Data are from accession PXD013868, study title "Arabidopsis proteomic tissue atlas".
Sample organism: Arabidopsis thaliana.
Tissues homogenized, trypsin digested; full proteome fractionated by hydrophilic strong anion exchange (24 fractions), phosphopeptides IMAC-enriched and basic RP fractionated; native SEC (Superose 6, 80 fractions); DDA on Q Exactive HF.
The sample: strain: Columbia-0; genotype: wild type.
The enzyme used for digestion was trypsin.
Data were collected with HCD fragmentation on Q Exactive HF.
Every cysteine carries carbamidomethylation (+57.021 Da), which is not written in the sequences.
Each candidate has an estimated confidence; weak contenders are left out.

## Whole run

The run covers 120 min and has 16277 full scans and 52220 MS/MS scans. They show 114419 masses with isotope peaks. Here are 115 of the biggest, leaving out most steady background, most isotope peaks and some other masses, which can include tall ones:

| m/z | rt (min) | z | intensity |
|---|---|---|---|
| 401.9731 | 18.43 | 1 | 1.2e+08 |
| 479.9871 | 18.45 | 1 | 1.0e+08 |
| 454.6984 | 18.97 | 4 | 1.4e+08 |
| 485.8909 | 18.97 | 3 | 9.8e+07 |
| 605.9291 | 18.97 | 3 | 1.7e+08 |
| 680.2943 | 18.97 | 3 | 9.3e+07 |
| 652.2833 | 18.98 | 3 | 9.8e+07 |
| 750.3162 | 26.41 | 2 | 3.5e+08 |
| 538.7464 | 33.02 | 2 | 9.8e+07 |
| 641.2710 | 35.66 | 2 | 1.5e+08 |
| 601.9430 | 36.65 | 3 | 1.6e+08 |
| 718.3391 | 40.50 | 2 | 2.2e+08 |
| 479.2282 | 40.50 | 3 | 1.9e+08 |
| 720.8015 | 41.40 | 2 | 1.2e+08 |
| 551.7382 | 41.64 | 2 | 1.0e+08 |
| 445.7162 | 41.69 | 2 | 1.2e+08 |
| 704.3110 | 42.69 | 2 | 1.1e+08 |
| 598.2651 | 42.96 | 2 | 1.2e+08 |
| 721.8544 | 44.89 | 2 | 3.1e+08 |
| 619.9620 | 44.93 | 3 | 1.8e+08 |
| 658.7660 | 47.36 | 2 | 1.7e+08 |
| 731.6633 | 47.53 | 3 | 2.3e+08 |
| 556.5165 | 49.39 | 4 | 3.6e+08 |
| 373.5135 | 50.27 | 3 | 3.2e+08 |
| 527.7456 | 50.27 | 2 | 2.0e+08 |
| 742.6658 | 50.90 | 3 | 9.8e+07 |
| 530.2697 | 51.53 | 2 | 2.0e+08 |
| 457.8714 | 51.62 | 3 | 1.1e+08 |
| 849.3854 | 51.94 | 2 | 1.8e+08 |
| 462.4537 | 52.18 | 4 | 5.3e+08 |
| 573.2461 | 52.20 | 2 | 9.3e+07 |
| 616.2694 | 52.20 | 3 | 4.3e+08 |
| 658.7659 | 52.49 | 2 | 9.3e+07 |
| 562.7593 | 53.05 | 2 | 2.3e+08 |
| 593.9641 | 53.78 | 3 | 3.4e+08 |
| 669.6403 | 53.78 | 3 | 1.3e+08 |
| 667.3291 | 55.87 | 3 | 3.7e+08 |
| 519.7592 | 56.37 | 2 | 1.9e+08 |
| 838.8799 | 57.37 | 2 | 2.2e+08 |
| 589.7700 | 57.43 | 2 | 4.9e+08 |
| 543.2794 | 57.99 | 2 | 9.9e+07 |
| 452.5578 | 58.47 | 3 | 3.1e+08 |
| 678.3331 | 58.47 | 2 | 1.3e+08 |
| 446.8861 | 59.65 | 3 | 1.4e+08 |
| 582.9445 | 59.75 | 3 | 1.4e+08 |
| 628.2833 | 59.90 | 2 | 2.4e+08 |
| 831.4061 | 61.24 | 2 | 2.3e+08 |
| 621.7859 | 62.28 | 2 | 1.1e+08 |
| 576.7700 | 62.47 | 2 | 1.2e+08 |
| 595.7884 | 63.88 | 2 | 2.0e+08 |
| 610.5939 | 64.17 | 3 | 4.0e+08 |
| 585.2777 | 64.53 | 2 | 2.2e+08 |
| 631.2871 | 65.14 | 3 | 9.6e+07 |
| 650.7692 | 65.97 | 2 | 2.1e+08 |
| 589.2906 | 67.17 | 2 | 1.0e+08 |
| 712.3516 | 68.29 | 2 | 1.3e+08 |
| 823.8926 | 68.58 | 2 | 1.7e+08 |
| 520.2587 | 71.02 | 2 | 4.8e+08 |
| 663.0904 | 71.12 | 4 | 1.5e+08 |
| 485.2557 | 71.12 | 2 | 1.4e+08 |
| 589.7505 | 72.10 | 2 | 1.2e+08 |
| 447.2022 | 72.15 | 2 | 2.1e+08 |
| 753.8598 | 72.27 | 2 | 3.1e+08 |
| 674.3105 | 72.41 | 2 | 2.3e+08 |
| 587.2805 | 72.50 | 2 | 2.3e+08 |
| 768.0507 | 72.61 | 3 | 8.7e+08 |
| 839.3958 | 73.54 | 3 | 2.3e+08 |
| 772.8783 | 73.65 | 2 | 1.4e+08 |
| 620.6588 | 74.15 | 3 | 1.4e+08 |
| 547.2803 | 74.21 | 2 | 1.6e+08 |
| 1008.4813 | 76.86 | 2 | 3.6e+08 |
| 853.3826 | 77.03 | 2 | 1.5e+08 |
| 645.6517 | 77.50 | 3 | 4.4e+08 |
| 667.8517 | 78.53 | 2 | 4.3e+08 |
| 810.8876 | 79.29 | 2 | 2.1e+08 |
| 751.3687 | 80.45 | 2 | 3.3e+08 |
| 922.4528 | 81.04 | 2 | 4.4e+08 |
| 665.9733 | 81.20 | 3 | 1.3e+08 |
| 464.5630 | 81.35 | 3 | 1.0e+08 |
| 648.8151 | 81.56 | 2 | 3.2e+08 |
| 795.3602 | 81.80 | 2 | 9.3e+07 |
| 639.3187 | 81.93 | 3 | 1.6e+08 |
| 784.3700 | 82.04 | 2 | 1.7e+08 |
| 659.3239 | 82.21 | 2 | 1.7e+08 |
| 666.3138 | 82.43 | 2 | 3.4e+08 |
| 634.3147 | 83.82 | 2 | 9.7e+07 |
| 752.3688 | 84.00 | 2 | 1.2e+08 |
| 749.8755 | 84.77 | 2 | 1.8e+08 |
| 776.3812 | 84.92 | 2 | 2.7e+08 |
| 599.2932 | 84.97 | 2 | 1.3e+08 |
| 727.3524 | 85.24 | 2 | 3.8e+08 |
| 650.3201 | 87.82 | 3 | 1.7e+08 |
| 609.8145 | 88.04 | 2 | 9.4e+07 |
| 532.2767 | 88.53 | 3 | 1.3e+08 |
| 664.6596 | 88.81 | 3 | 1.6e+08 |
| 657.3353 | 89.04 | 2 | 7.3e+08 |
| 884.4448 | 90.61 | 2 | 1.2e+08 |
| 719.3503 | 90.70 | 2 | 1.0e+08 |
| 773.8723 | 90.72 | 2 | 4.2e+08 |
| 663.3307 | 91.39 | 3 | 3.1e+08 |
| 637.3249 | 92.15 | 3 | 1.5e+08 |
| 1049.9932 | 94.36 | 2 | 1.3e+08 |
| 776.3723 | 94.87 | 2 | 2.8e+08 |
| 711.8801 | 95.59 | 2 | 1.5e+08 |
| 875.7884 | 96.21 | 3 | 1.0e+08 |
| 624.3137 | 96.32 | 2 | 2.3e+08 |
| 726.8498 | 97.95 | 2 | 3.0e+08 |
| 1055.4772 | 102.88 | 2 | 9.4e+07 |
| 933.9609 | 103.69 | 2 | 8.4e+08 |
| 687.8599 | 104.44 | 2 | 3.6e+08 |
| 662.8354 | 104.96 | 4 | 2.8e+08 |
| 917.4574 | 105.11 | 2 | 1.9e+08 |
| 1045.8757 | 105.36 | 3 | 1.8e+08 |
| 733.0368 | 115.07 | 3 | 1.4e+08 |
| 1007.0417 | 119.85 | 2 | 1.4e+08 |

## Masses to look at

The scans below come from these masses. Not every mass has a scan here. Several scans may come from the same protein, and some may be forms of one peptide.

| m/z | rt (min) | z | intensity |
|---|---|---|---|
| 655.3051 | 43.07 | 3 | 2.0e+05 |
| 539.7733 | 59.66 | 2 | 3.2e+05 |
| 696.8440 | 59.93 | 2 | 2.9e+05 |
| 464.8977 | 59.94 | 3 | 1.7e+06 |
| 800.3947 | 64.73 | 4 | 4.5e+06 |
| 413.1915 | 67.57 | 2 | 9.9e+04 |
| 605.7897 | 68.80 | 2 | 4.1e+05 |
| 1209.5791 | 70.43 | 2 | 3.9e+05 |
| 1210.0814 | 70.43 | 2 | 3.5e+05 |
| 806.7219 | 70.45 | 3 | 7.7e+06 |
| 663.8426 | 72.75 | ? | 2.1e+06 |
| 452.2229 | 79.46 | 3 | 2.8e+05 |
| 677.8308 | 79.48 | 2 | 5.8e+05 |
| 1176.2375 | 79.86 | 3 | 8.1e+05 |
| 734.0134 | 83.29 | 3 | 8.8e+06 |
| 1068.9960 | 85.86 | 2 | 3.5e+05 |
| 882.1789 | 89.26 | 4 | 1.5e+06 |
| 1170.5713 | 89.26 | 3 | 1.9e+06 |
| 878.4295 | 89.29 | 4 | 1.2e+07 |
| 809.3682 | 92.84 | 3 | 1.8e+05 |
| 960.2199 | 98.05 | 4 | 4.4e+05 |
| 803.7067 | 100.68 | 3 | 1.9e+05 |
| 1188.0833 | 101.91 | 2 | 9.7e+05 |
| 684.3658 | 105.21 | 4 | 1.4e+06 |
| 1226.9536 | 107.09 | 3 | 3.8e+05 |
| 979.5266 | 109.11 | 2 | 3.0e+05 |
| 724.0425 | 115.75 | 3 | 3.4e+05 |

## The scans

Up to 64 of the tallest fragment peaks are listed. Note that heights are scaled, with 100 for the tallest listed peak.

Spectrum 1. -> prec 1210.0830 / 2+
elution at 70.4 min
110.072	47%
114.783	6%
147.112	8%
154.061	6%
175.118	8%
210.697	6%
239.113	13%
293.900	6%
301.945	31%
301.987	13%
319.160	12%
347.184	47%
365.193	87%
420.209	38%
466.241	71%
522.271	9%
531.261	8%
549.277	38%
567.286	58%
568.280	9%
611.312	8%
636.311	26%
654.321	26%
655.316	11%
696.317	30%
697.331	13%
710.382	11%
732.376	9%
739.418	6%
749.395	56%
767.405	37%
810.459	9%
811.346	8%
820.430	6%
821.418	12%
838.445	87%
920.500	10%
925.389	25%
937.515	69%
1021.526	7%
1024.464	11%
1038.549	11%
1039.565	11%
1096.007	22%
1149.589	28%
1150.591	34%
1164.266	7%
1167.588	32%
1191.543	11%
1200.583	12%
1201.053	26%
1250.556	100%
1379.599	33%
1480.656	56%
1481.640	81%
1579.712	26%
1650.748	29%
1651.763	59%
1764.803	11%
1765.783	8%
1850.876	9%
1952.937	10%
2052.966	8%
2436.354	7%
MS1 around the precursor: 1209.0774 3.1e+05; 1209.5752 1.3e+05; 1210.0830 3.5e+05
Matched peaks: 147.112 (y1 +K); 319.160 (y3 +GD); 420.209 (y4 +T); 696.317 (y6 +EF); 811.346 (y7 +D); 925.389 (y8 +N); 1024.464 (y9 +V); 1250.556 (y11 +PE); 1379.599 (y12 +E); 1480.656 (y13 +T); 1579.712 (y14 +V); 1650.748 (y15 +A); 2052.966 (y19); 365.193 (b3 +NIH); 466.241 (b4 +T); 567.286 (b5 +T); 654.321 (b6 +S); 767.405 (b7 +L); 838.445 (b8 +A); 937.515 (b9 +V); 1038.549 (b10 +T); 1167.588 (b11 +E); 1850.876 (b17); 347.184 (b3-H2O); 549.277 (b5-H2O); 636.311 (b6-H2O); 749.395 (b7-H2O); 820.430 (b8-H2O); 821.418 (b8-NH3); 1021.526 (b10-NH3); 1149.589 (b11-H2O); 239.113 (int. HT); 110.072 (immonium H); 1150.591 (b11-H2O+i); 1651.763 (y15+i)
Suggested sequence: NIHTTSLAVTEPEVNDEFTGDK picked at isotope +2
Probability: 99%
Other candidates: none found

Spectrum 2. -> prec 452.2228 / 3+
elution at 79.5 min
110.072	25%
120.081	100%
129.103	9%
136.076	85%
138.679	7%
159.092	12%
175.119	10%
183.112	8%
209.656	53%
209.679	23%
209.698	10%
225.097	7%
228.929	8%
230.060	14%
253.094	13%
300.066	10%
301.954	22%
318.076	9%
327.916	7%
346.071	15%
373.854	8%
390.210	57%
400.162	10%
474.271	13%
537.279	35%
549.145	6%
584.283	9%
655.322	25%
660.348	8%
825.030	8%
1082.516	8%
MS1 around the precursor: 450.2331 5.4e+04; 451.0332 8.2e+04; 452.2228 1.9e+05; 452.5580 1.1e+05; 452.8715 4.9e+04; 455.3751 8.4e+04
Matched peaks: 175.119 (y1 +R); 390.210 (y4 +GGT); 537.279 (y5 +F); 253.094 (b2 +DH); 400.162 (b3 +F); 584.283 (b5 +LA); 655.322 (b6 +A); 225.097 (a2); 110.072 (immonium H); 120.081 (immonium F); 136.076 (immonium Y)
Suggested sequence: DHFLAAYFGGTR
Probability: 99%
Other candidates: none found

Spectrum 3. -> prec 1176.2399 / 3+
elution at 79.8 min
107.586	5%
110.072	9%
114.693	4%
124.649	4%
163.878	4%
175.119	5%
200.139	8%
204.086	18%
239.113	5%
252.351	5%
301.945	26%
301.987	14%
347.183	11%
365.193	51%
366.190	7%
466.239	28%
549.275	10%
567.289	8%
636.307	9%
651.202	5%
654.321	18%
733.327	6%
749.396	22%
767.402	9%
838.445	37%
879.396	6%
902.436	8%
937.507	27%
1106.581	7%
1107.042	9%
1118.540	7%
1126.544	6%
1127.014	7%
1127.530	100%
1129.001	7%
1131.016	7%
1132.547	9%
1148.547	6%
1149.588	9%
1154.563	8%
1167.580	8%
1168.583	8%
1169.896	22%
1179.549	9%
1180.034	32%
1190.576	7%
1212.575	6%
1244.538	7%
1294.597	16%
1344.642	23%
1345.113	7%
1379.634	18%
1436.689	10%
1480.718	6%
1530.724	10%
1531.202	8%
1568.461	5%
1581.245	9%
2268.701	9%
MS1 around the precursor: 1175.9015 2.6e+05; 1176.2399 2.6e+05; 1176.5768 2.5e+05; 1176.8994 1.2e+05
Matched peaks: 175.119 (y1 +R); 1126.544 (y10); 902.436 (y16^2); 1131.016 (y20^2); 1179.549 (y21^2 +P); 1294.597 (y23^2 +TE); 1379.634 (y25^2 +AV); 365.193 (b3 +NIH); 466.239 (b4 +T); 567.289 (b5 +T); 654.321 (b6 +S); 767.402 (b7 +L); 838.445 (b8 +A); 937.507 (b9 +V); 1167.580 (b11 +TE); 347.183 (b3-H2O); 549.275 (b5-H2O); 636.307 (b6-H2O); 749.396 (b7-H2O); 1149.588 (b11-H2O); 1127.014 (b21-H2O^2); 1127.530 (b21-NH3^2); 200.139 (a2); 1169.896 (precursor-NH3^3); 239.113 (int. HT); 110.072 (immonium H); 1168.583 (b11+i)
Suggested sequence: NIHTTSLAVTEPEVNDEFTGDKEAYM(+15.99)ASVLAR picked at isotope +2
Probability: 85%
Other candidates: none found

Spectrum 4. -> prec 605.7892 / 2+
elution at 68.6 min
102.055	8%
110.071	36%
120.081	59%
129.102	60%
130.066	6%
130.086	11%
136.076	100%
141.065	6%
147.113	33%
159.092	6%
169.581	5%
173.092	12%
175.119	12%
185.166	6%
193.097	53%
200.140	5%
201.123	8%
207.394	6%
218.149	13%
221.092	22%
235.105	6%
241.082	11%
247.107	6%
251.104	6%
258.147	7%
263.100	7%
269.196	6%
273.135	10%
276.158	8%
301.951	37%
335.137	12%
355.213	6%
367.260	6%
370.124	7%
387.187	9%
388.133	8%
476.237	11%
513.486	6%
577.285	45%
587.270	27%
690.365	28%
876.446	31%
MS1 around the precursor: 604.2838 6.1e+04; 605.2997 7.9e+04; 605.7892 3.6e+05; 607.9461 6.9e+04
Matched peaks: 147.113 (y1 +K); 276.158 (y2 +E); 476.237 (y4 +AE); 577.285 (y5 +T); 690.365 (y6 +I); 876.446 (y7 +W); 221.092 (b2 +GY); 335.137 (b3 +N); 129.102 (y1-H2O); 130.086 (y1-NH3); 258.147 (y2-H2O); 387.187 (y3-H2O); 193.097 (a2); 173.092 (int. TA); 102.055 (immonium E); 136.076 (immonium Y); 159.092 (immonium W)
Suggested sequence: GYNWITAEEK
Probability: 99%
Other candidates: none found

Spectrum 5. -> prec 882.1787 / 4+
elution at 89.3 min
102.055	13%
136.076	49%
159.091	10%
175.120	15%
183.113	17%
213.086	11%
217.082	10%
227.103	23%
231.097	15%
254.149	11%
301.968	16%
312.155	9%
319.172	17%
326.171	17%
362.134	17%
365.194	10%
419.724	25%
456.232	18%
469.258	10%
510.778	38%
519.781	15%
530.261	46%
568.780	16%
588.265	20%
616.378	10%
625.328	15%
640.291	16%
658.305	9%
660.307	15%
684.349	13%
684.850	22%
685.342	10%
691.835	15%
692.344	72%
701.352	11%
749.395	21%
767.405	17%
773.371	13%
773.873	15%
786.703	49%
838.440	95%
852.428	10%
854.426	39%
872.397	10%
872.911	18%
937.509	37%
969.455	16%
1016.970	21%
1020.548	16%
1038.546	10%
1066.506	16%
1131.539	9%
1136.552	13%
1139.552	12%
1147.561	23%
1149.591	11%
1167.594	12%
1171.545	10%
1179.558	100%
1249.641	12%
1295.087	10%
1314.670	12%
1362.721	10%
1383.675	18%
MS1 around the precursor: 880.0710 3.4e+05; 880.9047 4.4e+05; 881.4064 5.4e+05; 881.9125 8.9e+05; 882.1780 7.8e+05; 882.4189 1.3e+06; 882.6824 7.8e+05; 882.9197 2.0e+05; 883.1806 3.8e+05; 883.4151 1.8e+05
Matched peaks: 175.120 (y1 +R); 616.378 (y6); 685.342 (y12^2); 640.291 (y17^3); 1016.970 (y18^2 +N); 1066.506 (y19^2 +V); 1179.558 (y21^2 +PE); 786.703 (y21^3); 365.194 (b3 +NIH); 767.405 (b7); 838.440 (b8 +A); 419.724 (b8^2); 937.509 (b9 +V); 469.258 (b9^2); 1038.546 (b10 +T); 519.781 (b10^2); 1167.594 (b11 +E); 749.395 (b7-H2O); 1020.548 (b10-H2O); 510.778 (b10-H2O^2); 1149.591 (b11-H2O); 852.428 (b16-H2O^2); 213.086 (int. TE-H2O); 227.103 (int. EP); 231.097 (int. TE); 326.171 (int. PEV); 102.055 (immonium E); 136.076 (immonium Y)
Suggested sequence: NIHTTSLAVTEPEVNDEFTGDKEAYM(+15.99)ASVLAR picked at isotope +1
Probability: 90%
Other candidates: none found

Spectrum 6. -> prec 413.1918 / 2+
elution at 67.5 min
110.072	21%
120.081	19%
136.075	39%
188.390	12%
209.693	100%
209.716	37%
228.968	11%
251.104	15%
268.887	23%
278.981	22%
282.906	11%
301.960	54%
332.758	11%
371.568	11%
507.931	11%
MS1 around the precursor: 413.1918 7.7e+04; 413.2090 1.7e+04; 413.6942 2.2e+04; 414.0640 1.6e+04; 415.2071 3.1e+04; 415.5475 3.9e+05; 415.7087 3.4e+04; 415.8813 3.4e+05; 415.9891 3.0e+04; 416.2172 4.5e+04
Matched peaks: no ion series assigned
Suggested sequence: no peptide assigned

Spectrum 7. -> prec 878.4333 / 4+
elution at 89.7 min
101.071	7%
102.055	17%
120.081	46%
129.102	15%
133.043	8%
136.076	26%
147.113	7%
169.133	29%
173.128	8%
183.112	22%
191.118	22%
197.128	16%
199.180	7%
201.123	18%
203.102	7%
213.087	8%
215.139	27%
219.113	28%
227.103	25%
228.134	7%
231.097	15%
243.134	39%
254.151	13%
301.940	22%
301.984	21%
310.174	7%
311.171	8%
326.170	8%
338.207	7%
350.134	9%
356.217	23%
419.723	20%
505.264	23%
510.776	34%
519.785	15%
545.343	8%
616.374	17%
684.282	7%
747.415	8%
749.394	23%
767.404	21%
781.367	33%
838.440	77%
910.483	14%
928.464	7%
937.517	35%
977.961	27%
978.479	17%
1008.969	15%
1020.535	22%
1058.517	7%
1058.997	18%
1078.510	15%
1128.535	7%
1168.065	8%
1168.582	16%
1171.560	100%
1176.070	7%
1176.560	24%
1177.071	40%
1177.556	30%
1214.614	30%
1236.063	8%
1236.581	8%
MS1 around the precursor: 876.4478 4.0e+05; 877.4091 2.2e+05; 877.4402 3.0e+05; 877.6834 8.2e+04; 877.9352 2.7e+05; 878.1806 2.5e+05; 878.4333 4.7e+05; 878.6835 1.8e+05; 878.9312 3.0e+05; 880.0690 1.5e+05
Matched peaks: 545.343 (y5); 616.374 (y6 +A); 747.415 (y7 +M); 910.483 (y8 +Y); 1008.969 (y18^2); 1058.517 (y19^2 +V); 1171.560 (y21^2 +PE); 781.367 (y21^3); 1236.063 (y22^2 +E); 228.134 (b2 +NI); 767.404 (b7); 838.440 (b8 +A); 419.723 (b8^2); 937.517 (b9 +V); 519.785 (b10^2 +T); 1078.510 (b20^2); 749.394 (b7-H2O); 1020.535 (b10-H2O); 510.776 (b10-H2O^2); 173.128 (int. SL-CO); 183.112 (int. SL-H2O); 201.123 (int. SL); 203.102 (int. TT); 213.087 (int. TE-H2O); 227.103 (int. EP); 231.097 (int. TE); 326.170 (int. PEV); 684.282 (int. PEVNDE); 102.055 (immonium E); 120.081 (immonium F); 136.076 (immonium Y)
Suggested sequence: NIHTTSLAVTEPEVNDEFTGDKEAYMASVLAR picked at isotope +2
Probability: 90%
Other candidates: none found

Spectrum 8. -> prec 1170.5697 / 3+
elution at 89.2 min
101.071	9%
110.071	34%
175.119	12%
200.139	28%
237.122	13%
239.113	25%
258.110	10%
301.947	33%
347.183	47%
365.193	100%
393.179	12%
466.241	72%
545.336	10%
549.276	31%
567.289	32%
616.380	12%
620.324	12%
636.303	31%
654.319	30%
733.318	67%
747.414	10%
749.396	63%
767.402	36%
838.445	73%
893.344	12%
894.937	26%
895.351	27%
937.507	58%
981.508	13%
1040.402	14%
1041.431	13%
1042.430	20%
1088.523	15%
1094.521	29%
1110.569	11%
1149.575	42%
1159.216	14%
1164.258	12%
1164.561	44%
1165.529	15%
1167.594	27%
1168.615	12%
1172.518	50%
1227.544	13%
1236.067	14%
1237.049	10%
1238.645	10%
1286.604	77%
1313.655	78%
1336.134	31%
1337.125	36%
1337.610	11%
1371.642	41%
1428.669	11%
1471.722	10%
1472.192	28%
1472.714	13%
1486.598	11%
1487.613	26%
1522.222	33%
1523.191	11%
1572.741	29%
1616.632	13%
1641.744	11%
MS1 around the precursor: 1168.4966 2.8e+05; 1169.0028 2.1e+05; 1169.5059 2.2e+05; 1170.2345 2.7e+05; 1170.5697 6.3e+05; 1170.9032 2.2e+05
Matched peaks: 175.119 (y1 +R); 545.336 (y5); 616.380 (y6 +A); 747.414 (y7 +M); 981.508 (y9 +AY); 1110.569 (y10 +E); 1238.645 (y11 +K); 1236.067 (y22^2); 1286.604 (y23^2 +T); 1336.134 (y24^2 +V); 1371.642 (y25^2 +A); 1471.722 (y27^2 +SL); 1522.222 (y28^2 +T); 1572.741 (y29^2 +T); 1094.521 (y30^3 +H); 365.193 (b3 +NIH); 466.241 (b4 +T); 567.289 (b5 +T); 654.319 (b6 +S); 767.402 (b7 +L); 838.445 (b8 +A); 937.507 (b9 +V); 1167.594 (b11 +TE); 1227.544 (y22-NH3^2); 347.183 (b3-H2O); 549.276 (b5-H2O); 636.303 (b6-H2O); 749.396 (b7-H2O); 1149.575 (b11-H2O); 200.139 (a2); 1164.561 (precursor-NH3^3); 239.113 (int. HT); 110.071 (immonium H)
Suggested sequence: NIHTTSLAVTEPEVNDEFTGDKEAYMASVLAR picked at isotope +1
Probability: 99%
Other candidates: none found

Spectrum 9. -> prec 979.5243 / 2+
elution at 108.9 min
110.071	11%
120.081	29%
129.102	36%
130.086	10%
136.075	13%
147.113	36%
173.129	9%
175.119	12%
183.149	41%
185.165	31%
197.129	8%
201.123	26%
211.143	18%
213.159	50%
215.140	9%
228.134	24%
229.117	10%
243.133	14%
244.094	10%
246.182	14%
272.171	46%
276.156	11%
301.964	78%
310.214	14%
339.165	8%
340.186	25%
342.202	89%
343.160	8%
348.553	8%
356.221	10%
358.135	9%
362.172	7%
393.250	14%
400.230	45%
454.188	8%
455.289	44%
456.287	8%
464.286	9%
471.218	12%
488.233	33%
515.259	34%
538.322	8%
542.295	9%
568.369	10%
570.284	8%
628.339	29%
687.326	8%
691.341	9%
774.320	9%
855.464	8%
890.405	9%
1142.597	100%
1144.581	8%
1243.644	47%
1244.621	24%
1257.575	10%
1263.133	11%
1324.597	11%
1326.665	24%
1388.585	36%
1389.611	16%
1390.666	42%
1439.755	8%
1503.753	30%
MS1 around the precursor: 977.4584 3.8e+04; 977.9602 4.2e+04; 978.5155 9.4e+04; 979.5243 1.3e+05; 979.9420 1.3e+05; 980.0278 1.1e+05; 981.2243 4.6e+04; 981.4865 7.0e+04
Matched peaks: 175.119 (y1 +R); 272.171 (y2 +P); 400.230 (y3 +Q); 515.259 (y4 +D); 628.339 (y5 +I); 855.464 (y7 +NI); 1142.597 (y9 +PW(+3.99)); 1243.644 (y10 +T); 1390.666 (y11 +M(+15.99)); 1503.753 (y12 +L); 213.159 (b2 +VI); 342.202 (b3 +E); 455.289 (b4 +I); 568.369 (b5 +L); 687.326 (y11-NH3^2); 1439.755 (y12-CH4SO); 185.165 (a2); 201.123 (int. ID-CO); 215.140 (int. IE-CO); 228.134 (int. NI); 229.117 (int. ID); 243.133 (int. IE); 244.094 (int. DQ); 362.172 (int. LM(+15.99)T)
Suggested sequence: VIEILM(+15.99)TPW(+3.99)NIIDQPR
Probability: 85%
Other candidates: none found

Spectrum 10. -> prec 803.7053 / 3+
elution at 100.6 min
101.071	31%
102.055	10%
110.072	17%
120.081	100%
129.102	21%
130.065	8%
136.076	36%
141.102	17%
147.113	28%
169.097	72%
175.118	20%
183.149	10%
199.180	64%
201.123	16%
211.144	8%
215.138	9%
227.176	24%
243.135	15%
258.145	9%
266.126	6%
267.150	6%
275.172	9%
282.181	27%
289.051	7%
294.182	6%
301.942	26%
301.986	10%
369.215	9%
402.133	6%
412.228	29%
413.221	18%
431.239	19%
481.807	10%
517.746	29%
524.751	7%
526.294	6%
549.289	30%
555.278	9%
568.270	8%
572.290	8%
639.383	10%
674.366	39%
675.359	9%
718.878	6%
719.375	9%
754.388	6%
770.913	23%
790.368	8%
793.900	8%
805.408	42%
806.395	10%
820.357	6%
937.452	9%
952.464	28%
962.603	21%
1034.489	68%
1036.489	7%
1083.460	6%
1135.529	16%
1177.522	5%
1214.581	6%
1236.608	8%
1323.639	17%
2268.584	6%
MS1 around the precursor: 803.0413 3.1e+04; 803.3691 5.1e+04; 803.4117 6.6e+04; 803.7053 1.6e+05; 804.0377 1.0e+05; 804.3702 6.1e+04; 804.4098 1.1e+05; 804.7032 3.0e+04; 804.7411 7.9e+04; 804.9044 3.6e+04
Matched peaks: 147.113 (y1 +K); 294.182 (y2 +F); 431.239 (y3 +H); 674.366 (y6 +GSV); 805.408 (y7 +M); 952.464 (y8 +F); 1214.581 (y10 +N(+0.98)F); 227.176 (b2 +LL); 572.290 (b5 +QGC); 129.102 (y1-H2O); 1083.460 (y18-NH3^2); 1177.522 (b10-H2O); 199.180 (a2); 101.071 (immonium Q); 102.055 (immonium E); 110.072 (immonium H); 120.081 (immonium F); 136.076 (immonium Y)
Suggested sequence: LLQGCTETYEN(+0.98)FFMGSVHFK
Probability: 55%
Other candidates: LLQGCTETYENFFMGSVHFK picked at isotope +1 - 35%

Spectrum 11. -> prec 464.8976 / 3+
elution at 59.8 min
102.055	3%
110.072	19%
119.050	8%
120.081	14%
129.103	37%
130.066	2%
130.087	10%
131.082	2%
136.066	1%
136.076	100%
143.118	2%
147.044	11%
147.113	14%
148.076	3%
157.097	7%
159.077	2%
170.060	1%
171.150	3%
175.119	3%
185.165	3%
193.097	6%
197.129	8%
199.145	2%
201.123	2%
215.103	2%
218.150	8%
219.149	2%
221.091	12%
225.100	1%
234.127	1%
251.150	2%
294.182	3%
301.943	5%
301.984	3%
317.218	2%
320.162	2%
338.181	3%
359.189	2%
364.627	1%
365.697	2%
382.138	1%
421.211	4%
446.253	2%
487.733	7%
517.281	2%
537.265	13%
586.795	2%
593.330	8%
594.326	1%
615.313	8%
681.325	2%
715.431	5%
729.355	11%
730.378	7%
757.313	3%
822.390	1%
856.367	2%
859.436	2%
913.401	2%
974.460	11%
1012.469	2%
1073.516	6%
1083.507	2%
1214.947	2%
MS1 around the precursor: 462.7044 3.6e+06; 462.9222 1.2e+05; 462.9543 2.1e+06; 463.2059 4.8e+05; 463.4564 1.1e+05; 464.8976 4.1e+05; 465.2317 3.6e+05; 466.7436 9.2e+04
Matched peaks: 147.113 (y1 +K); 218.150 (y2 +A); 317.218 (y3 +V); 446.253 (y4 +E); 593.330 (y5 +F); 730.378 (y6 +H); 365.697 (y6^2); 859.436 (y7 +E); 974.460 (y8 +D); 487.733 (y8^2); 1073.516 (y9 +V); 537.265 (y9^2); 586.795 (y10^2 +V); 615.313 (y11^2 +G); 221.091 (b2 +YG); 320.162 (b3 +V); 129.103 (y1-H2O); 130.087 (y1-NH3); 201.123 (y2-NH3); 421.211 (y7-H2O^2); 193.097 (a2); 157.097 (int. GV); 171.150 (int. VV-CO); 199.145 (int. VV); 215.103 (int. VD); 382.138 (int. DEH); 102.055 (immonium E); 110.072 (immonium H); 120.081 (immonium F); 136.076 (immonium Y)
Suggested sequence: YGVVDEHFEVAK
Probability: 99%
Other candidates: none found

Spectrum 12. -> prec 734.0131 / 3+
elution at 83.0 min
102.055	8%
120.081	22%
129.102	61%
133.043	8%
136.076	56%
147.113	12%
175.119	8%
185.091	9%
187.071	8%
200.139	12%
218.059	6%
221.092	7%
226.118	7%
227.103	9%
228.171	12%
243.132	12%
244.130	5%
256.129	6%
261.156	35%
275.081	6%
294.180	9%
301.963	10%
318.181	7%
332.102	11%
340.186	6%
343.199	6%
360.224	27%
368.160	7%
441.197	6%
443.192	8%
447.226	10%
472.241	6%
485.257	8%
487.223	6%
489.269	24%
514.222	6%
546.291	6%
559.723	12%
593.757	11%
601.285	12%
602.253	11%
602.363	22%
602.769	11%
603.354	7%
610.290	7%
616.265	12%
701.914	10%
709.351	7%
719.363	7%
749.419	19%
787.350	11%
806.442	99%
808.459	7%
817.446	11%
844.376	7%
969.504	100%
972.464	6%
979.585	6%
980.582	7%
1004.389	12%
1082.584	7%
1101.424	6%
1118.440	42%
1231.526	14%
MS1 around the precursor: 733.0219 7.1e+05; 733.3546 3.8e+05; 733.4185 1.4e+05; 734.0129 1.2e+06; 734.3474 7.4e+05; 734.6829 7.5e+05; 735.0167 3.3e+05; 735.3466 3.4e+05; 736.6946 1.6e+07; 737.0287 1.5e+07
Matched peaks: 147.113 (y1 +K); 261.156 (y2 +N); 360.224 (y3 +V); 489.269 (y4 +E); 749.419 (y6 +FL); 806.442 (y7 +G); 969.504 (y8 +Y); 485.257 (y8^2); 1082.584 (y9 +I); 228.171 (b2 +VK); 343.199 (b3 +D); 472.241 (b4 +E); 601.285 (b5 +E); 787.350 (b7 +GE); 844.376 (b8 +G); 1004.389 (b9 +C); 1118.440 (b10 +N); 559.723 (b10^2); 1231.526 (b11 +I); 616.265 (b11^2); 129.102 (y1-H2O); 244.130 (y2-NH3); 1101.424 (b10-NH3); 187.071 (int. EG); 218.059 (int. GC); 221.092 (int. YG); 243.132 (int. LE); 275.081 (int. CN); 318.181 (int. GFL); 332.102 (int. GCN); 368.160 (int. YGF); 447.226 (int. GFLE); 102.055 (immonium E); 120.081 (immonium F); 133.043 (immonium C(cam)); 136.076 (immonium Y)
Suggested sequence: VKDEEGEGCNIYGFLEVNK
Probability: 99%
Other candidates: none found

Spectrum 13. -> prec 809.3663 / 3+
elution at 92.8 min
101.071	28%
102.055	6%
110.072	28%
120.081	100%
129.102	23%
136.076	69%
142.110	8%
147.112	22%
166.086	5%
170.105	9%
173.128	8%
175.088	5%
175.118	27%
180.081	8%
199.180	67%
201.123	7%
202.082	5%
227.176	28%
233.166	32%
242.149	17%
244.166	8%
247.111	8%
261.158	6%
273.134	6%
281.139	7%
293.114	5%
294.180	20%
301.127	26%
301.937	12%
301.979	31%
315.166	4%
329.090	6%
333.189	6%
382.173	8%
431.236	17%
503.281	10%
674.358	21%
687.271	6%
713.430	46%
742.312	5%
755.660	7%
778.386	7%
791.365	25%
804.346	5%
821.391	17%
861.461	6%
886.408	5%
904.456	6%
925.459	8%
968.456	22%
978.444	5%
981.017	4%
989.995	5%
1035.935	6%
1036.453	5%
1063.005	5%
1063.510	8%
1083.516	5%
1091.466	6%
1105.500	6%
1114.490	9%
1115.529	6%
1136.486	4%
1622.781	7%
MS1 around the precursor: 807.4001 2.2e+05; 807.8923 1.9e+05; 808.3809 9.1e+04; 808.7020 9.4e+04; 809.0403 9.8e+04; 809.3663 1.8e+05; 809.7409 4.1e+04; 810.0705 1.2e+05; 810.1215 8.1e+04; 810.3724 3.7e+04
Matched peaks: 147.112 (y1 +K); 294.180 (y2 +F); 431.236 (y3 +H); 674.358 (y6 +GSV); 821.391 (y7 +M(+15.99)); 968.456 (y8 +F); 1115.529 (y9 +F); 1035.935 (y17^2); 227.176 (b2 +LL); 129.102 (y1-H2O); 199.180 (a2); 242.149 (int. LQ); 293.114 (int. YE); 101.071 (immonium Q); 102.055 (immonium E); 110.072 (immonium H); 120.081 (immonium F); 136.076 (immonium Y)
Suggested sequence: LLQGCTETYEN(+0.98)FFM(+15.99)GSVHFK picked at isotope +1
Probability: 80%
Other candidates: LLQ(+0.98)GCTETYENFFM(+15.99)GSVHFK picked at isotope +1 - 10%

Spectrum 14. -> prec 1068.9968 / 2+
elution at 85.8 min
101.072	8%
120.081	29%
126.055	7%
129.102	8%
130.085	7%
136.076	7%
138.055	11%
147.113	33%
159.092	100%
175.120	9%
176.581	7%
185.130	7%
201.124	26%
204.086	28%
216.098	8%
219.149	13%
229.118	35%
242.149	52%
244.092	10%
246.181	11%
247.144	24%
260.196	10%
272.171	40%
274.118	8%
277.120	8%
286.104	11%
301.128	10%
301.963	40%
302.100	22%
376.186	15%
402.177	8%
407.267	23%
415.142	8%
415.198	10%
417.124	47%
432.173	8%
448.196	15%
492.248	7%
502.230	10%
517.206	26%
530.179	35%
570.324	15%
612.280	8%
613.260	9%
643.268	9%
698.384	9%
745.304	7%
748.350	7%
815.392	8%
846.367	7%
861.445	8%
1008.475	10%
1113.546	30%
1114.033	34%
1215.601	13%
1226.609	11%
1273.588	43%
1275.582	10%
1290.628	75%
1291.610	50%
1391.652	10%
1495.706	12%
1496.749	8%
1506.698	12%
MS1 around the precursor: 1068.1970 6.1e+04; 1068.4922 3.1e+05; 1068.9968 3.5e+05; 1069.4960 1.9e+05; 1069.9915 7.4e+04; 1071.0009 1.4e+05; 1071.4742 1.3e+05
Matched peaks: 147.113 (y1 +K); 260.196 (y2 +I); 407.267 (y3 +F); 570.324 (y4 +Y); 698.384 (y5 +Q); 861.445 (y6 +Y); 1008.475 (y7 +M(+15.99)); 1290.628 (y10 +PNA); 1391.652 (y11 +T); 1506.698 (y12 +D); 229.118 (b2 +VE); 415.198 (b3 +W); 502.230 (b4 +S); 745.304 (b6 +QD); 846.367 (b7 +T); 129.102 (y1-H2O); 130.085 (y1-NH3); 1273.588 (y10-NH3); 612.280 (b5-H2O); 613.260 (b5-NH3); 201.124 (a2); 216.098 (int. SQ); 244.092 (int. QD); 274.118 (int. WS); 402.177 (int. WSQ); 432.173 (int. SQDT); 517.206 (int. WSQD); 101.072 (immonium Q); 120.081 (immonium F); 136.076 (immonium Y); 159.092 (immonium W)
Suggested sequence: VEWSQDTPNAM(+15.99)YQYFIK picked at isotope +1
Probability: 99%
Other candidates: none found

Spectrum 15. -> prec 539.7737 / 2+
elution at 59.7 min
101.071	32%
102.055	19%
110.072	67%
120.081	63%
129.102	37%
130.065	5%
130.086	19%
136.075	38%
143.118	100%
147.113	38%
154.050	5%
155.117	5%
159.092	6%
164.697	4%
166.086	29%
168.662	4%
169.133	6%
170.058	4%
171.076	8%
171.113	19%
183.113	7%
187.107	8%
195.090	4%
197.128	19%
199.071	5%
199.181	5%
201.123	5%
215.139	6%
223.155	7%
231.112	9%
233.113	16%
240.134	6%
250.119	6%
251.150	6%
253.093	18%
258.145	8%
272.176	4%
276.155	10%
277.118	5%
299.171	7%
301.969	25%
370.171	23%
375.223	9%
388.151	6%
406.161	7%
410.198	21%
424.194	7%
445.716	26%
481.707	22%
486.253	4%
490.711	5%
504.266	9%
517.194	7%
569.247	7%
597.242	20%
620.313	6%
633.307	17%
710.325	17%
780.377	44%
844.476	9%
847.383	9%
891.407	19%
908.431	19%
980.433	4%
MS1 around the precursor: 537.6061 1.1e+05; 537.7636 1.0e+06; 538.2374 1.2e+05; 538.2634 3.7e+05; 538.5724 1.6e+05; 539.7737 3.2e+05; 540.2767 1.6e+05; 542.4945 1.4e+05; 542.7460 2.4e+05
Matched peaks: 147.113 (y1 +K); 276.155 (y2 +E); 375.223 (y3 +V); 504.266 (y4 +E); 633.307 (y5 +E); 780.377 (y6 +F); 908.431 (y7 +Q); 171.113 (b2 +GL); 299.171 (b3 +Q); 129.102 (y1-H2O); 130.086 (y1-NH3); 258.145 (y2-H2O); 486.253 (y4-H2O); 891.407 (y7-NH3); 445.716 (y7-H2O^2); 143.118 (a2); 277.118 (int. FE); 388.151 (int. FEE-H2O); 406.161 (int. FEE); 101.071 (immonium Q); 102.055 (immonium E); 120.081 (immonium F)
Suggested sequence: GLQFEEVEK
Probability: 99%
Other candidates: none found

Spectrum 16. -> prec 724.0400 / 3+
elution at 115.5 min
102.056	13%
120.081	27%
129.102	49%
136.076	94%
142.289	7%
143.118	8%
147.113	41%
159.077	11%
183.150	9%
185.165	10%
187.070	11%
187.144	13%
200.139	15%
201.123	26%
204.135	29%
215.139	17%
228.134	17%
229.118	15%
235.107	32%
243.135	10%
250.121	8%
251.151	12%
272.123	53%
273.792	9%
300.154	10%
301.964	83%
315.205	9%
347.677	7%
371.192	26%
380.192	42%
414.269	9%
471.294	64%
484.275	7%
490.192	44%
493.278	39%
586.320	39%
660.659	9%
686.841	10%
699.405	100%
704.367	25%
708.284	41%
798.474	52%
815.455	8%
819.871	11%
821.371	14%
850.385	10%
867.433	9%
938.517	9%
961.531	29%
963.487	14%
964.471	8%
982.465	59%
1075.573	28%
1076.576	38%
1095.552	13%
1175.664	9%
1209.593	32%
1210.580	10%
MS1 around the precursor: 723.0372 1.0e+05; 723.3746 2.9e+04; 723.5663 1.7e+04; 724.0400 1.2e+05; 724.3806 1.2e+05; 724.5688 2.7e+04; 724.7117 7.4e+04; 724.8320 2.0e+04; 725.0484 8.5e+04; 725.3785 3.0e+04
Matched peaks: 147.113 (y1 +K); 204.135 (y2 +G); 414.269 (y4 +PI); 471.294 (y5 +G); 586.320 (y6 +D); 699.405 (y7 +I); 798.474 (y8 +V); 961.531 (y9 +Y); 1075.573 (y10 +N); 251.151 (b2 +IH); 380.192 (b3 +E); 493.278 (b4 +L); 704.367 (b7 +PGG); 867.433 (b8 +Y); 982.465 (b9 +D); 1095.552 (b10 +I); 1209.593 (b11 +N); 686.841 (b12^2 +Y); 129.102 (y1-H2O); 200.139 (int. IN-CO); 201.123 (int. DI-CO); 215.139 (int. EL-CO); 228.134 (int. IN); 229.118 (int. DI); 243.135 (int. EL); 490.192 (int. PGGYD); 102.056 (immonium E); 136.076 (immonium Y)
Suggested sequence: IHELPGGYDINYVIDGPIGK
Probability: 90%
Other candidates: none found

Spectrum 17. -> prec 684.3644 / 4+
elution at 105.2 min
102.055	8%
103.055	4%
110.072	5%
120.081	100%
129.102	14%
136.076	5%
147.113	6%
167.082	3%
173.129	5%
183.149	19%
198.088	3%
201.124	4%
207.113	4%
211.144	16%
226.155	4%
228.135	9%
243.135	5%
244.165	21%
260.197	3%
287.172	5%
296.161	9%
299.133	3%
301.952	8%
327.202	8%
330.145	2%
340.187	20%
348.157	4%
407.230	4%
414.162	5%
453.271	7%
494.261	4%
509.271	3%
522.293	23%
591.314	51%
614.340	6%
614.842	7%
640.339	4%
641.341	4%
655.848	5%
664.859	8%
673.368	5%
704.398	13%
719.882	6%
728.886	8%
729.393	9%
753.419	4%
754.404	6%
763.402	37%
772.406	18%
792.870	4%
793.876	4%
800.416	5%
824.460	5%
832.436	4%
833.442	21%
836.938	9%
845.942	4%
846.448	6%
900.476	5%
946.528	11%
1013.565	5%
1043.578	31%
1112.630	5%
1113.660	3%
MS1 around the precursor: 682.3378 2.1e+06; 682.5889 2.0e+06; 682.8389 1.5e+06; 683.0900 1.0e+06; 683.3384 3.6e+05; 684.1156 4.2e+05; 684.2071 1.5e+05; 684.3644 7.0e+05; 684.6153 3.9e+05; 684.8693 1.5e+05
Matched peaks: 147.113 (y1 +K); 244.165 (y2 +P); 407.230 (y3 +Y); 494.261 (y4 +S); 591.314 (y5 +P); 296.161 (y5^2); 704.398 (y6 +I); 833.442 (y7 +E); 946.528 (y8 +L); 1043.578 (y9 +P); 522.293 (y9^2); 228.135 (b2 +LN); 327.202 (b3 +V); 900.476 (b7); 1013.565 (b8 +I); 1112.630 (b9 +V); 614.340 (b10^2 +D); 664.859 (b11^2 +T); 728.886 (b12^2 +Q); 772.406 (b13^2 +S); 845.942 (b14^2 +F); 129.102 (y1-H2O); 226.155 (y2-H2O); 655.848 (b11-H2O^2); 719.882 (b12-H2O^2); 763.402 (b13-H2O^2); 836.938 (b14-H2O^2); 183.149 (int. PL-CO); 211.144 (int. PL); 243.135 (int. LE); 330.145 (int. PSY-H2O); 340.187 (int. PLE); 348.157 (int. PSY); 453.271 (int. PLEI); 102.055 (immonium E); 110.072 (immonium H); 120.081 (immonium F); 136.076 (immonium Y); 614.842 (b10^2+i); 729.393 (b12^2+i); 846.448 (b14^2+i)
Suggested sequence: LNVLHWHIVDTQSFPLEIPSYPK picked at isotope +1
Probability: 99%
Other candidates: none found

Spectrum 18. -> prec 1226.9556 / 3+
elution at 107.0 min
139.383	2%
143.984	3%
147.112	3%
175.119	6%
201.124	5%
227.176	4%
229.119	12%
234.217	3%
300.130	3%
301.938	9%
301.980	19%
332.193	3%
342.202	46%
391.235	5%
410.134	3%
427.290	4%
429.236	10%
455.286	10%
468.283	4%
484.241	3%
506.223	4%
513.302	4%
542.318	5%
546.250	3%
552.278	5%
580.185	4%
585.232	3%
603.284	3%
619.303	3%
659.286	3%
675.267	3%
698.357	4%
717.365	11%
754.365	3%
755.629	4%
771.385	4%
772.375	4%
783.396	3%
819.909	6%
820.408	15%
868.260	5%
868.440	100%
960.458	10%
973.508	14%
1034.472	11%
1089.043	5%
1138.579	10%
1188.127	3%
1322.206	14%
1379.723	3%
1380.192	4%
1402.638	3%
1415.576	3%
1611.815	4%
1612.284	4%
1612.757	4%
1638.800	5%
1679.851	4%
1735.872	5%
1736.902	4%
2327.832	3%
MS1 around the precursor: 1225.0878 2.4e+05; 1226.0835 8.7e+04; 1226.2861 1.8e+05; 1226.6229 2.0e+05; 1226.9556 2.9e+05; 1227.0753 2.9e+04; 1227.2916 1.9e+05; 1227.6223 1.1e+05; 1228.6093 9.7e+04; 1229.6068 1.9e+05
Matched peaks: 175.119 (y1 +R); 717.365 (y8); 960.458 (y11 +GAD); 771.385 (y17^2); 1638.800 (y18 +P); 819.909 (y18^2); 1735.872 (y19 +P); 868.440 (y19^2); 973.508 (y21^2 +PL); 1322.206 (y28^2); 1379.723 (y29^2 +D); 229.119 (b2 +LD); 342.202 (b3 +I); 455.286 (b4 +L); 542.318 (b5 +S); 772.375 (b7 +DD); 1034.472 (b9 +FD); 754.365 (b7-H2O); 201.124 (a2); 427.290 (a4); 227.176 (int. IL); 391.235 (int. PPPV); 429.236 (int. DILS); 468.283 (int. PTAVV); 820.408 (y18^2+i)
Suggested sequence: LDILSDDFDPTAVVTEPLPPPVTNGIGADKGGGGGER picked at isotope +2
Probability: 90%
Other candidates: none found

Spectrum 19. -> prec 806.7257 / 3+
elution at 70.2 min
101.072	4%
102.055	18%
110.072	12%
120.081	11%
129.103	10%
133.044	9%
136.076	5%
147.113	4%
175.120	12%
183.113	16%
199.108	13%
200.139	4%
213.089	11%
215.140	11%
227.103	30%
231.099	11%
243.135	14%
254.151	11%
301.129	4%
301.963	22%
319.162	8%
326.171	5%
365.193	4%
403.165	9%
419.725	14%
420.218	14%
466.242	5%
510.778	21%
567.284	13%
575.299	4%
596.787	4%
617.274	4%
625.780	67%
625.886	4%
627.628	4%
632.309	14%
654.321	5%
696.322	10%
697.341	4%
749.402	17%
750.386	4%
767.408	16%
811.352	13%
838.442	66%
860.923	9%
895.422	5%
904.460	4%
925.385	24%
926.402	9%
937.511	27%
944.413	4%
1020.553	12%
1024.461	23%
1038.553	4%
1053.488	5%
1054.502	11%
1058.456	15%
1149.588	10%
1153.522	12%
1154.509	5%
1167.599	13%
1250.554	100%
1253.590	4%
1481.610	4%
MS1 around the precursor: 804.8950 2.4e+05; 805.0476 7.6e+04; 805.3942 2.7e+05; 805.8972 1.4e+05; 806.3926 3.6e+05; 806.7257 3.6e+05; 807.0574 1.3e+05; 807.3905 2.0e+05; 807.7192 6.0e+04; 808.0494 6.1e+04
Matched peaks: 147.113 (y1 +K); 319.162 (y3 +GD); 696.322 (y6 +EFT); 811.352 (y7 +D); 925.385 (y8 +N); 1024.461 (y9 +V); 1250.554 (y11 +PE); 625.780 (y11^2); 365.193 (b3 +NIH); 466.242 (b4 +T); 567.284 (b5 +T); 654.321 (b6 +S); 767.408 (b7 +L); 838.442 (b8 +A); 419.725 (b8^2); 937.511 (b9 +V); 1038.553 (b10 +T); 1167.599 (b11 +E); 129.103 (y1-H2O); 617.274 (y11-NH3^2); 749.402 (b7-H2O); 750.386 (b7-NH3); 1020.553 (b10-H2O); 510.778 (b10-H2O^2); 1149.588 (b11-H2O); 575.299 (b11-H2O^2); 200.139 (a2); 199.108 (int. EP-CO); 213.089 (int. TE-H2O); 227.103 (int. EP); 231.099 (int. TE); 326.171 (int. PEV); 102.055 (immonium E); 110.072 (immonium H); 120.081 (immonium F)
Suggested sequence: NIHTTSLAVTEPEVNDEFTGDK picked at isotope +1
Probability: 99%
Other candidates: none found

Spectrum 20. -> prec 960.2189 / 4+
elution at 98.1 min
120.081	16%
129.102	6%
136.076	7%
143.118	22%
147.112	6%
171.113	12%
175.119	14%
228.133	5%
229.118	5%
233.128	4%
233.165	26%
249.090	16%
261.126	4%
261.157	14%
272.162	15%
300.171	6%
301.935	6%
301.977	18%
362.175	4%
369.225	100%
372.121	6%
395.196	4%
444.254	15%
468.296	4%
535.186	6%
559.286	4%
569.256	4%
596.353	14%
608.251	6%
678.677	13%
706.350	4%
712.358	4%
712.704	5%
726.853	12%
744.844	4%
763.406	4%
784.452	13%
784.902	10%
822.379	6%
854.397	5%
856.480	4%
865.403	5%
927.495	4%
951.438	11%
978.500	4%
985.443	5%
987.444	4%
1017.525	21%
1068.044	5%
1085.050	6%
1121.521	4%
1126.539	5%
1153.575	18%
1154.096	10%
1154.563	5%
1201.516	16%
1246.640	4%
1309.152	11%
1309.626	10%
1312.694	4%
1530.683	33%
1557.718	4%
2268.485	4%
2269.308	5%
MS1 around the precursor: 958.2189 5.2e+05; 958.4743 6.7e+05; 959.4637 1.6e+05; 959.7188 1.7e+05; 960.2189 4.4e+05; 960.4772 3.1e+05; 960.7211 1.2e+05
Matched peaks: no ion series assigned
Suggested sequence: none found

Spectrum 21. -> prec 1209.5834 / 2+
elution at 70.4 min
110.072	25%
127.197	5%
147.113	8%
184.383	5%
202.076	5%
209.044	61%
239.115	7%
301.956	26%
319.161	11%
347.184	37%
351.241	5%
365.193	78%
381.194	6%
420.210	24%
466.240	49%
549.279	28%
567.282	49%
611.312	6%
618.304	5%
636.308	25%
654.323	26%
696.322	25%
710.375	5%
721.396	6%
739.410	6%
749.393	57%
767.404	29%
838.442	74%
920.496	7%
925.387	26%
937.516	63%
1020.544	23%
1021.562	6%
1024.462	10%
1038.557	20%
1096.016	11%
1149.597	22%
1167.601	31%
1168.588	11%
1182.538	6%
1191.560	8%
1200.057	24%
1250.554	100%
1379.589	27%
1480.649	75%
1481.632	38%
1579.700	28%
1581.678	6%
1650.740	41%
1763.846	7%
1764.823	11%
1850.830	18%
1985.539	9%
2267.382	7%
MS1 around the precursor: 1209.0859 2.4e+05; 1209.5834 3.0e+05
Matched peaks: 147.113 (y1 +K); 319.161 (y3 +GD); 420.210 (y4 +T); 696.322 (y6 +EF); 925.387 (y8 +ND); 1024.462 (y9 +V); 1250.554 (y11 +PE); 1379.589 (y12 +E); 1480.649 (y13 +T); 1579.700 (y14 +V); 1650.740 (y15 +A); 1763.846 (y16 +L); 365.193 (b3 +NIH); 466.240 (b4 +T); 567.282 (b5 +T); 654.323 (b6 +S); 767.404 (b7 +L); 838.442 (b8 +A); 937.516 (b9 +V); 1038.557 (b10 +T); 1167.601 (b11 +E); 347.184 (b3-H2O); 549.279 (b5-H2O); 636.308 (b6-H2O); 749.393 (b7-H2O); 920.496 (b9-NH3); 1020.544 (b10-H2O); 1149.597 (b11-H2O); 739.410 (a7); 1200.057 (precursor-H2O^2); 239.115 (int. HT); 110.072 (immonium H)
Suggested sequence: NIHTTSLAVTEPEVNDEFTGDK picked at isotope +1
Probability: 99%
Other candidates: none found

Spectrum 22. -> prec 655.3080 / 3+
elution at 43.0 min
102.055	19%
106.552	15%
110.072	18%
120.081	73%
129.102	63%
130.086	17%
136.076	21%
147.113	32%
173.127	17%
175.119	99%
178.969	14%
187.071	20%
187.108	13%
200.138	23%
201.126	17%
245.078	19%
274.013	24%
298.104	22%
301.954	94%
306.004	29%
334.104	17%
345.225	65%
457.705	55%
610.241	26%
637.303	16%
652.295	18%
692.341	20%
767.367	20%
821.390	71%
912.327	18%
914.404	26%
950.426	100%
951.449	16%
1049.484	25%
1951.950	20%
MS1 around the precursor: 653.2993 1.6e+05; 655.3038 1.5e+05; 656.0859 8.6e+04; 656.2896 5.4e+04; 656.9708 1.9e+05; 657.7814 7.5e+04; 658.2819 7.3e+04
Matched peaks: 147.113 (y1 +K); 692.341 (y6); 821.390 (y7 +E); 950.426 (y8 +E); 1049.484 (y9 +V); 767.367 (b7); 914.404 (b8 +M(+15.99)); 457.705 (b8^2); 129.102 (y1-H2O); 130.086 (y1-NH3); 334.104 (int. GEM(+15.99)); 102.055 (immonium E); 110.072 (immonium H)
Suggested sequence: KHSEVGEM(+15.99)VEEDESLTK picked at isotope +1
Probability: 90%
Other candidates: none found

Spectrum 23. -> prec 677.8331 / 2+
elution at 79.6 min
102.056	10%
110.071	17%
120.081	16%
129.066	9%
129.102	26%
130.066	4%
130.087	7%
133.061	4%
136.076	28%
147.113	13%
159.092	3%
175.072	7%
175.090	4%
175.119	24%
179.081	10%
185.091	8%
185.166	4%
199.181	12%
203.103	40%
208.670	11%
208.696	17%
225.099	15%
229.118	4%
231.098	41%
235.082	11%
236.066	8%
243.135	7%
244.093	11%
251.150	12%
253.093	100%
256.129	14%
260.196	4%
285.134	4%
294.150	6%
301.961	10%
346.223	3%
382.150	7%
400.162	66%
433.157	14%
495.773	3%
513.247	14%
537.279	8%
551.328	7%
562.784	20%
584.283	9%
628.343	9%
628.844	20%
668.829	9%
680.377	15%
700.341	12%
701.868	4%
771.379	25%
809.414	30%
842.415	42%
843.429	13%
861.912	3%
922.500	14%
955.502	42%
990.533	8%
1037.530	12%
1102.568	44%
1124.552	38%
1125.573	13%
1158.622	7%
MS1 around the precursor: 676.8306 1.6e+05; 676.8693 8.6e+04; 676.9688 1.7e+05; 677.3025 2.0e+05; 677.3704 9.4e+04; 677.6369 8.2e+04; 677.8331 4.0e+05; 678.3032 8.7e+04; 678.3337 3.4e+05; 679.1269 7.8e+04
The same neutral mass as scan 2, in a different charge state and at about the same time. The peaks in common include scan 2's b2, b3, b5, y1 and y5.
Matched peaks: 175.119 (y1 +R); 537.279 (y5); 700.341 (y6 +Y); 771.379 (y7 +A); 842.415 (y8 +A); 955.502 (y9 +L); 1102.568 (y10 +F); 253.093 (b2 +DH); 400.162 (b3 +F); 513.247 (b4 +L); 584.283 (b5 +A); 235.082 (b2-H2O); 382.150 (b3-H2O); 225.099 (a2); 668.829 (precursor-H2O^2); 285.134 (int. HF); 110.071 (immonium H); 120.081 (immonium F); 136.076 (immonium Y)
Suggested sequence: DHFLAAYFGGTR
Probability: 99%
Other candidates: none found

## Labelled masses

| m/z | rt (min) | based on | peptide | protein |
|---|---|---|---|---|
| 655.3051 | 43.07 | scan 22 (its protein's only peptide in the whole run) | KHSEVGEM(+15.99)VEEDESLTK picked at isotope +1 | ZDP (rests on one peptide) |
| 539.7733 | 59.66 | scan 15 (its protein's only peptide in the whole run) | GLQFEEVEK | INT4 (or a close relative) (rests on one peptide) |
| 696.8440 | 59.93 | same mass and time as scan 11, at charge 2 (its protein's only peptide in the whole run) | YGVVDEHFEVAK | AHB1 (rests on one peptide) |
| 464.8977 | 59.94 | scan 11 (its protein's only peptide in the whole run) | YGVVDEHFEVAK | AHB1 (rests on one peptide) |
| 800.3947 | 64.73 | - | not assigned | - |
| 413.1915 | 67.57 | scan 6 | not assigned | - |
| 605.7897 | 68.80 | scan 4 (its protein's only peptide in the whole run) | GYNWITAEEK | Ankyrin repeat family protein (Q8GXW8) (rests on one peptide) |
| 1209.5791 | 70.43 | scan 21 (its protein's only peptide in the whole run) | NIHTTSLAVTEPEVNDEFTGDK picked at isotope +1 | SDC (rests on one peptide) |
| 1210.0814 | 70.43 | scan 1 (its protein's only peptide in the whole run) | NIHTTSLAVTEPEVNDEFTGDK picked at isotope +2 | SDC (rests on one peptide) |
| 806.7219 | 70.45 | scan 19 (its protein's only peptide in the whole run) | NIHTTSLAVTEPEVNDEFTGDK picked at isotope +1 | SDC (rests on one peptide) |
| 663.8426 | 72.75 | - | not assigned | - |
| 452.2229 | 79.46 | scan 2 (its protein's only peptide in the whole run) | DHFLAAYFGGTR | Sialidase domain-containing protein (Q9FHH3) (rests on one peptide) |
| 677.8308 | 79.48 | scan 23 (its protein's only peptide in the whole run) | DHFLAAYFGGTR | Sialidase domain-containing protein (Q9FHH3) (rests on one peptide) |
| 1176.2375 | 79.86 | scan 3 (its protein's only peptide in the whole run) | NIHTTSLAVTEPEVNDEFTGDKEAYM(+15.99)ASVLAR picked at isotope +2 | SDC (rests on one peptide) |
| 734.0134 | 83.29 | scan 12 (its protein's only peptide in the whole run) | VKDEEGEGCNIYGFLEVNK | Endoplasmic reticulum vesicle transporter protein (F4I1K2) (rests on one peptide) |
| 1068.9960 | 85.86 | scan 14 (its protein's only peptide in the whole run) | VEWSQDTPNAM(+15.99)YQYFIK picked at isotope +1 | Endoplasmic reticulum vesicle transporter protein (F4I1K2) (rests on one peptide) |
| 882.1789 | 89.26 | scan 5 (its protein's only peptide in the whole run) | NIHTTSLAVTEPEVNDEFTGDKEAYM(+15.99)ASVLAR picked at isotope +1 | SDC (rests on one peptide) |
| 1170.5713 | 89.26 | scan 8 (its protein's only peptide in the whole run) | NIHTTSLAVTEPEVNDEFTGDKEAYMASVLAR picked at isotope +1 | SDC (rests on one peptide) |
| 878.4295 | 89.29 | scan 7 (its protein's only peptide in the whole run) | NIHTTSLAVTEPEVNDEFTGDKEAYMASVLAR picked at isotope +2 | SDC (rests on one peptide) |
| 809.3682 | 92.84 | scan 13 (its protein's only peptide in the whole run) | LLQGCTETYEN(+0.98)FFM(+15.99)GSVHFK picked at isotope +1 (uncertain) | NAD-dependent epimerase/dehydratase domain-containing protein (A0A178UP34) (rests on one peptide) |
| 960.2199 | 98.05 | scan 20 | not assigned | - |
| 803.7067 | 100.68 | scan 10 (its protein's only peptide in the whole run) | LLQGCTETYEN(+0.98)FFMGSVHFK (uncertain) | NAD-dependent epimerase/dehydratase domain-containing protein (A0A178UP34) (rests on one peptide) |
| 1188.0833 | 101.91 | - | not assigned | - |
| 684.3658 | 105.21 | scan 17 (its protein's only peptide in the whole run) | LNVLHWHIVDTQSFPLEIPSYPK picked at isotope +1 | HEXO3 (rests on one peptide) |
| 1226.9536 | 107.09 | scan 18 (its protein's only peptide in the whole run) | LDILSDDFDPTAVVTEPLPPPVTNGIGADKGGGGGER picked at isotope +2 | SDC (rests on one peptide) |
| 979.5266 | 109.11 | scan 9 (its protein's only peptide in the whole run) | VIEILM(+15.99)TPW(+3.99)NIIDQPR | HEXO3 (rests on one peptide) |
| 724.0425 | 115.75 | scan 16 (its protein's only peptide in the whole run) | IHELPGGYDINYVIDGPIGK | T23J7.130 (rests on one peptide) |

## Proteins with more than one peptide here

- Scans 1, 3, 5, 7, 8, 18, 19 and 21: 3 peptides of Serine decarboxylase (SDC, Q9MA74). These scans cover residues 20-56 and 63-94 of its 482 residues.
- Scans 9 and 17: 2 peptides of Beta-hexosaminidase 3 (HEXO3, Q8L7S6). These scans cover residues 166-181 and 213-235 of its 535 residues.
- Scans 12 and 14: 2 peptides of Endoplasmic reticulum vesicle transporter protein (At1g36050, F4I1K2). These scans cover residues 195-213 and 269-285 of its 489 residues.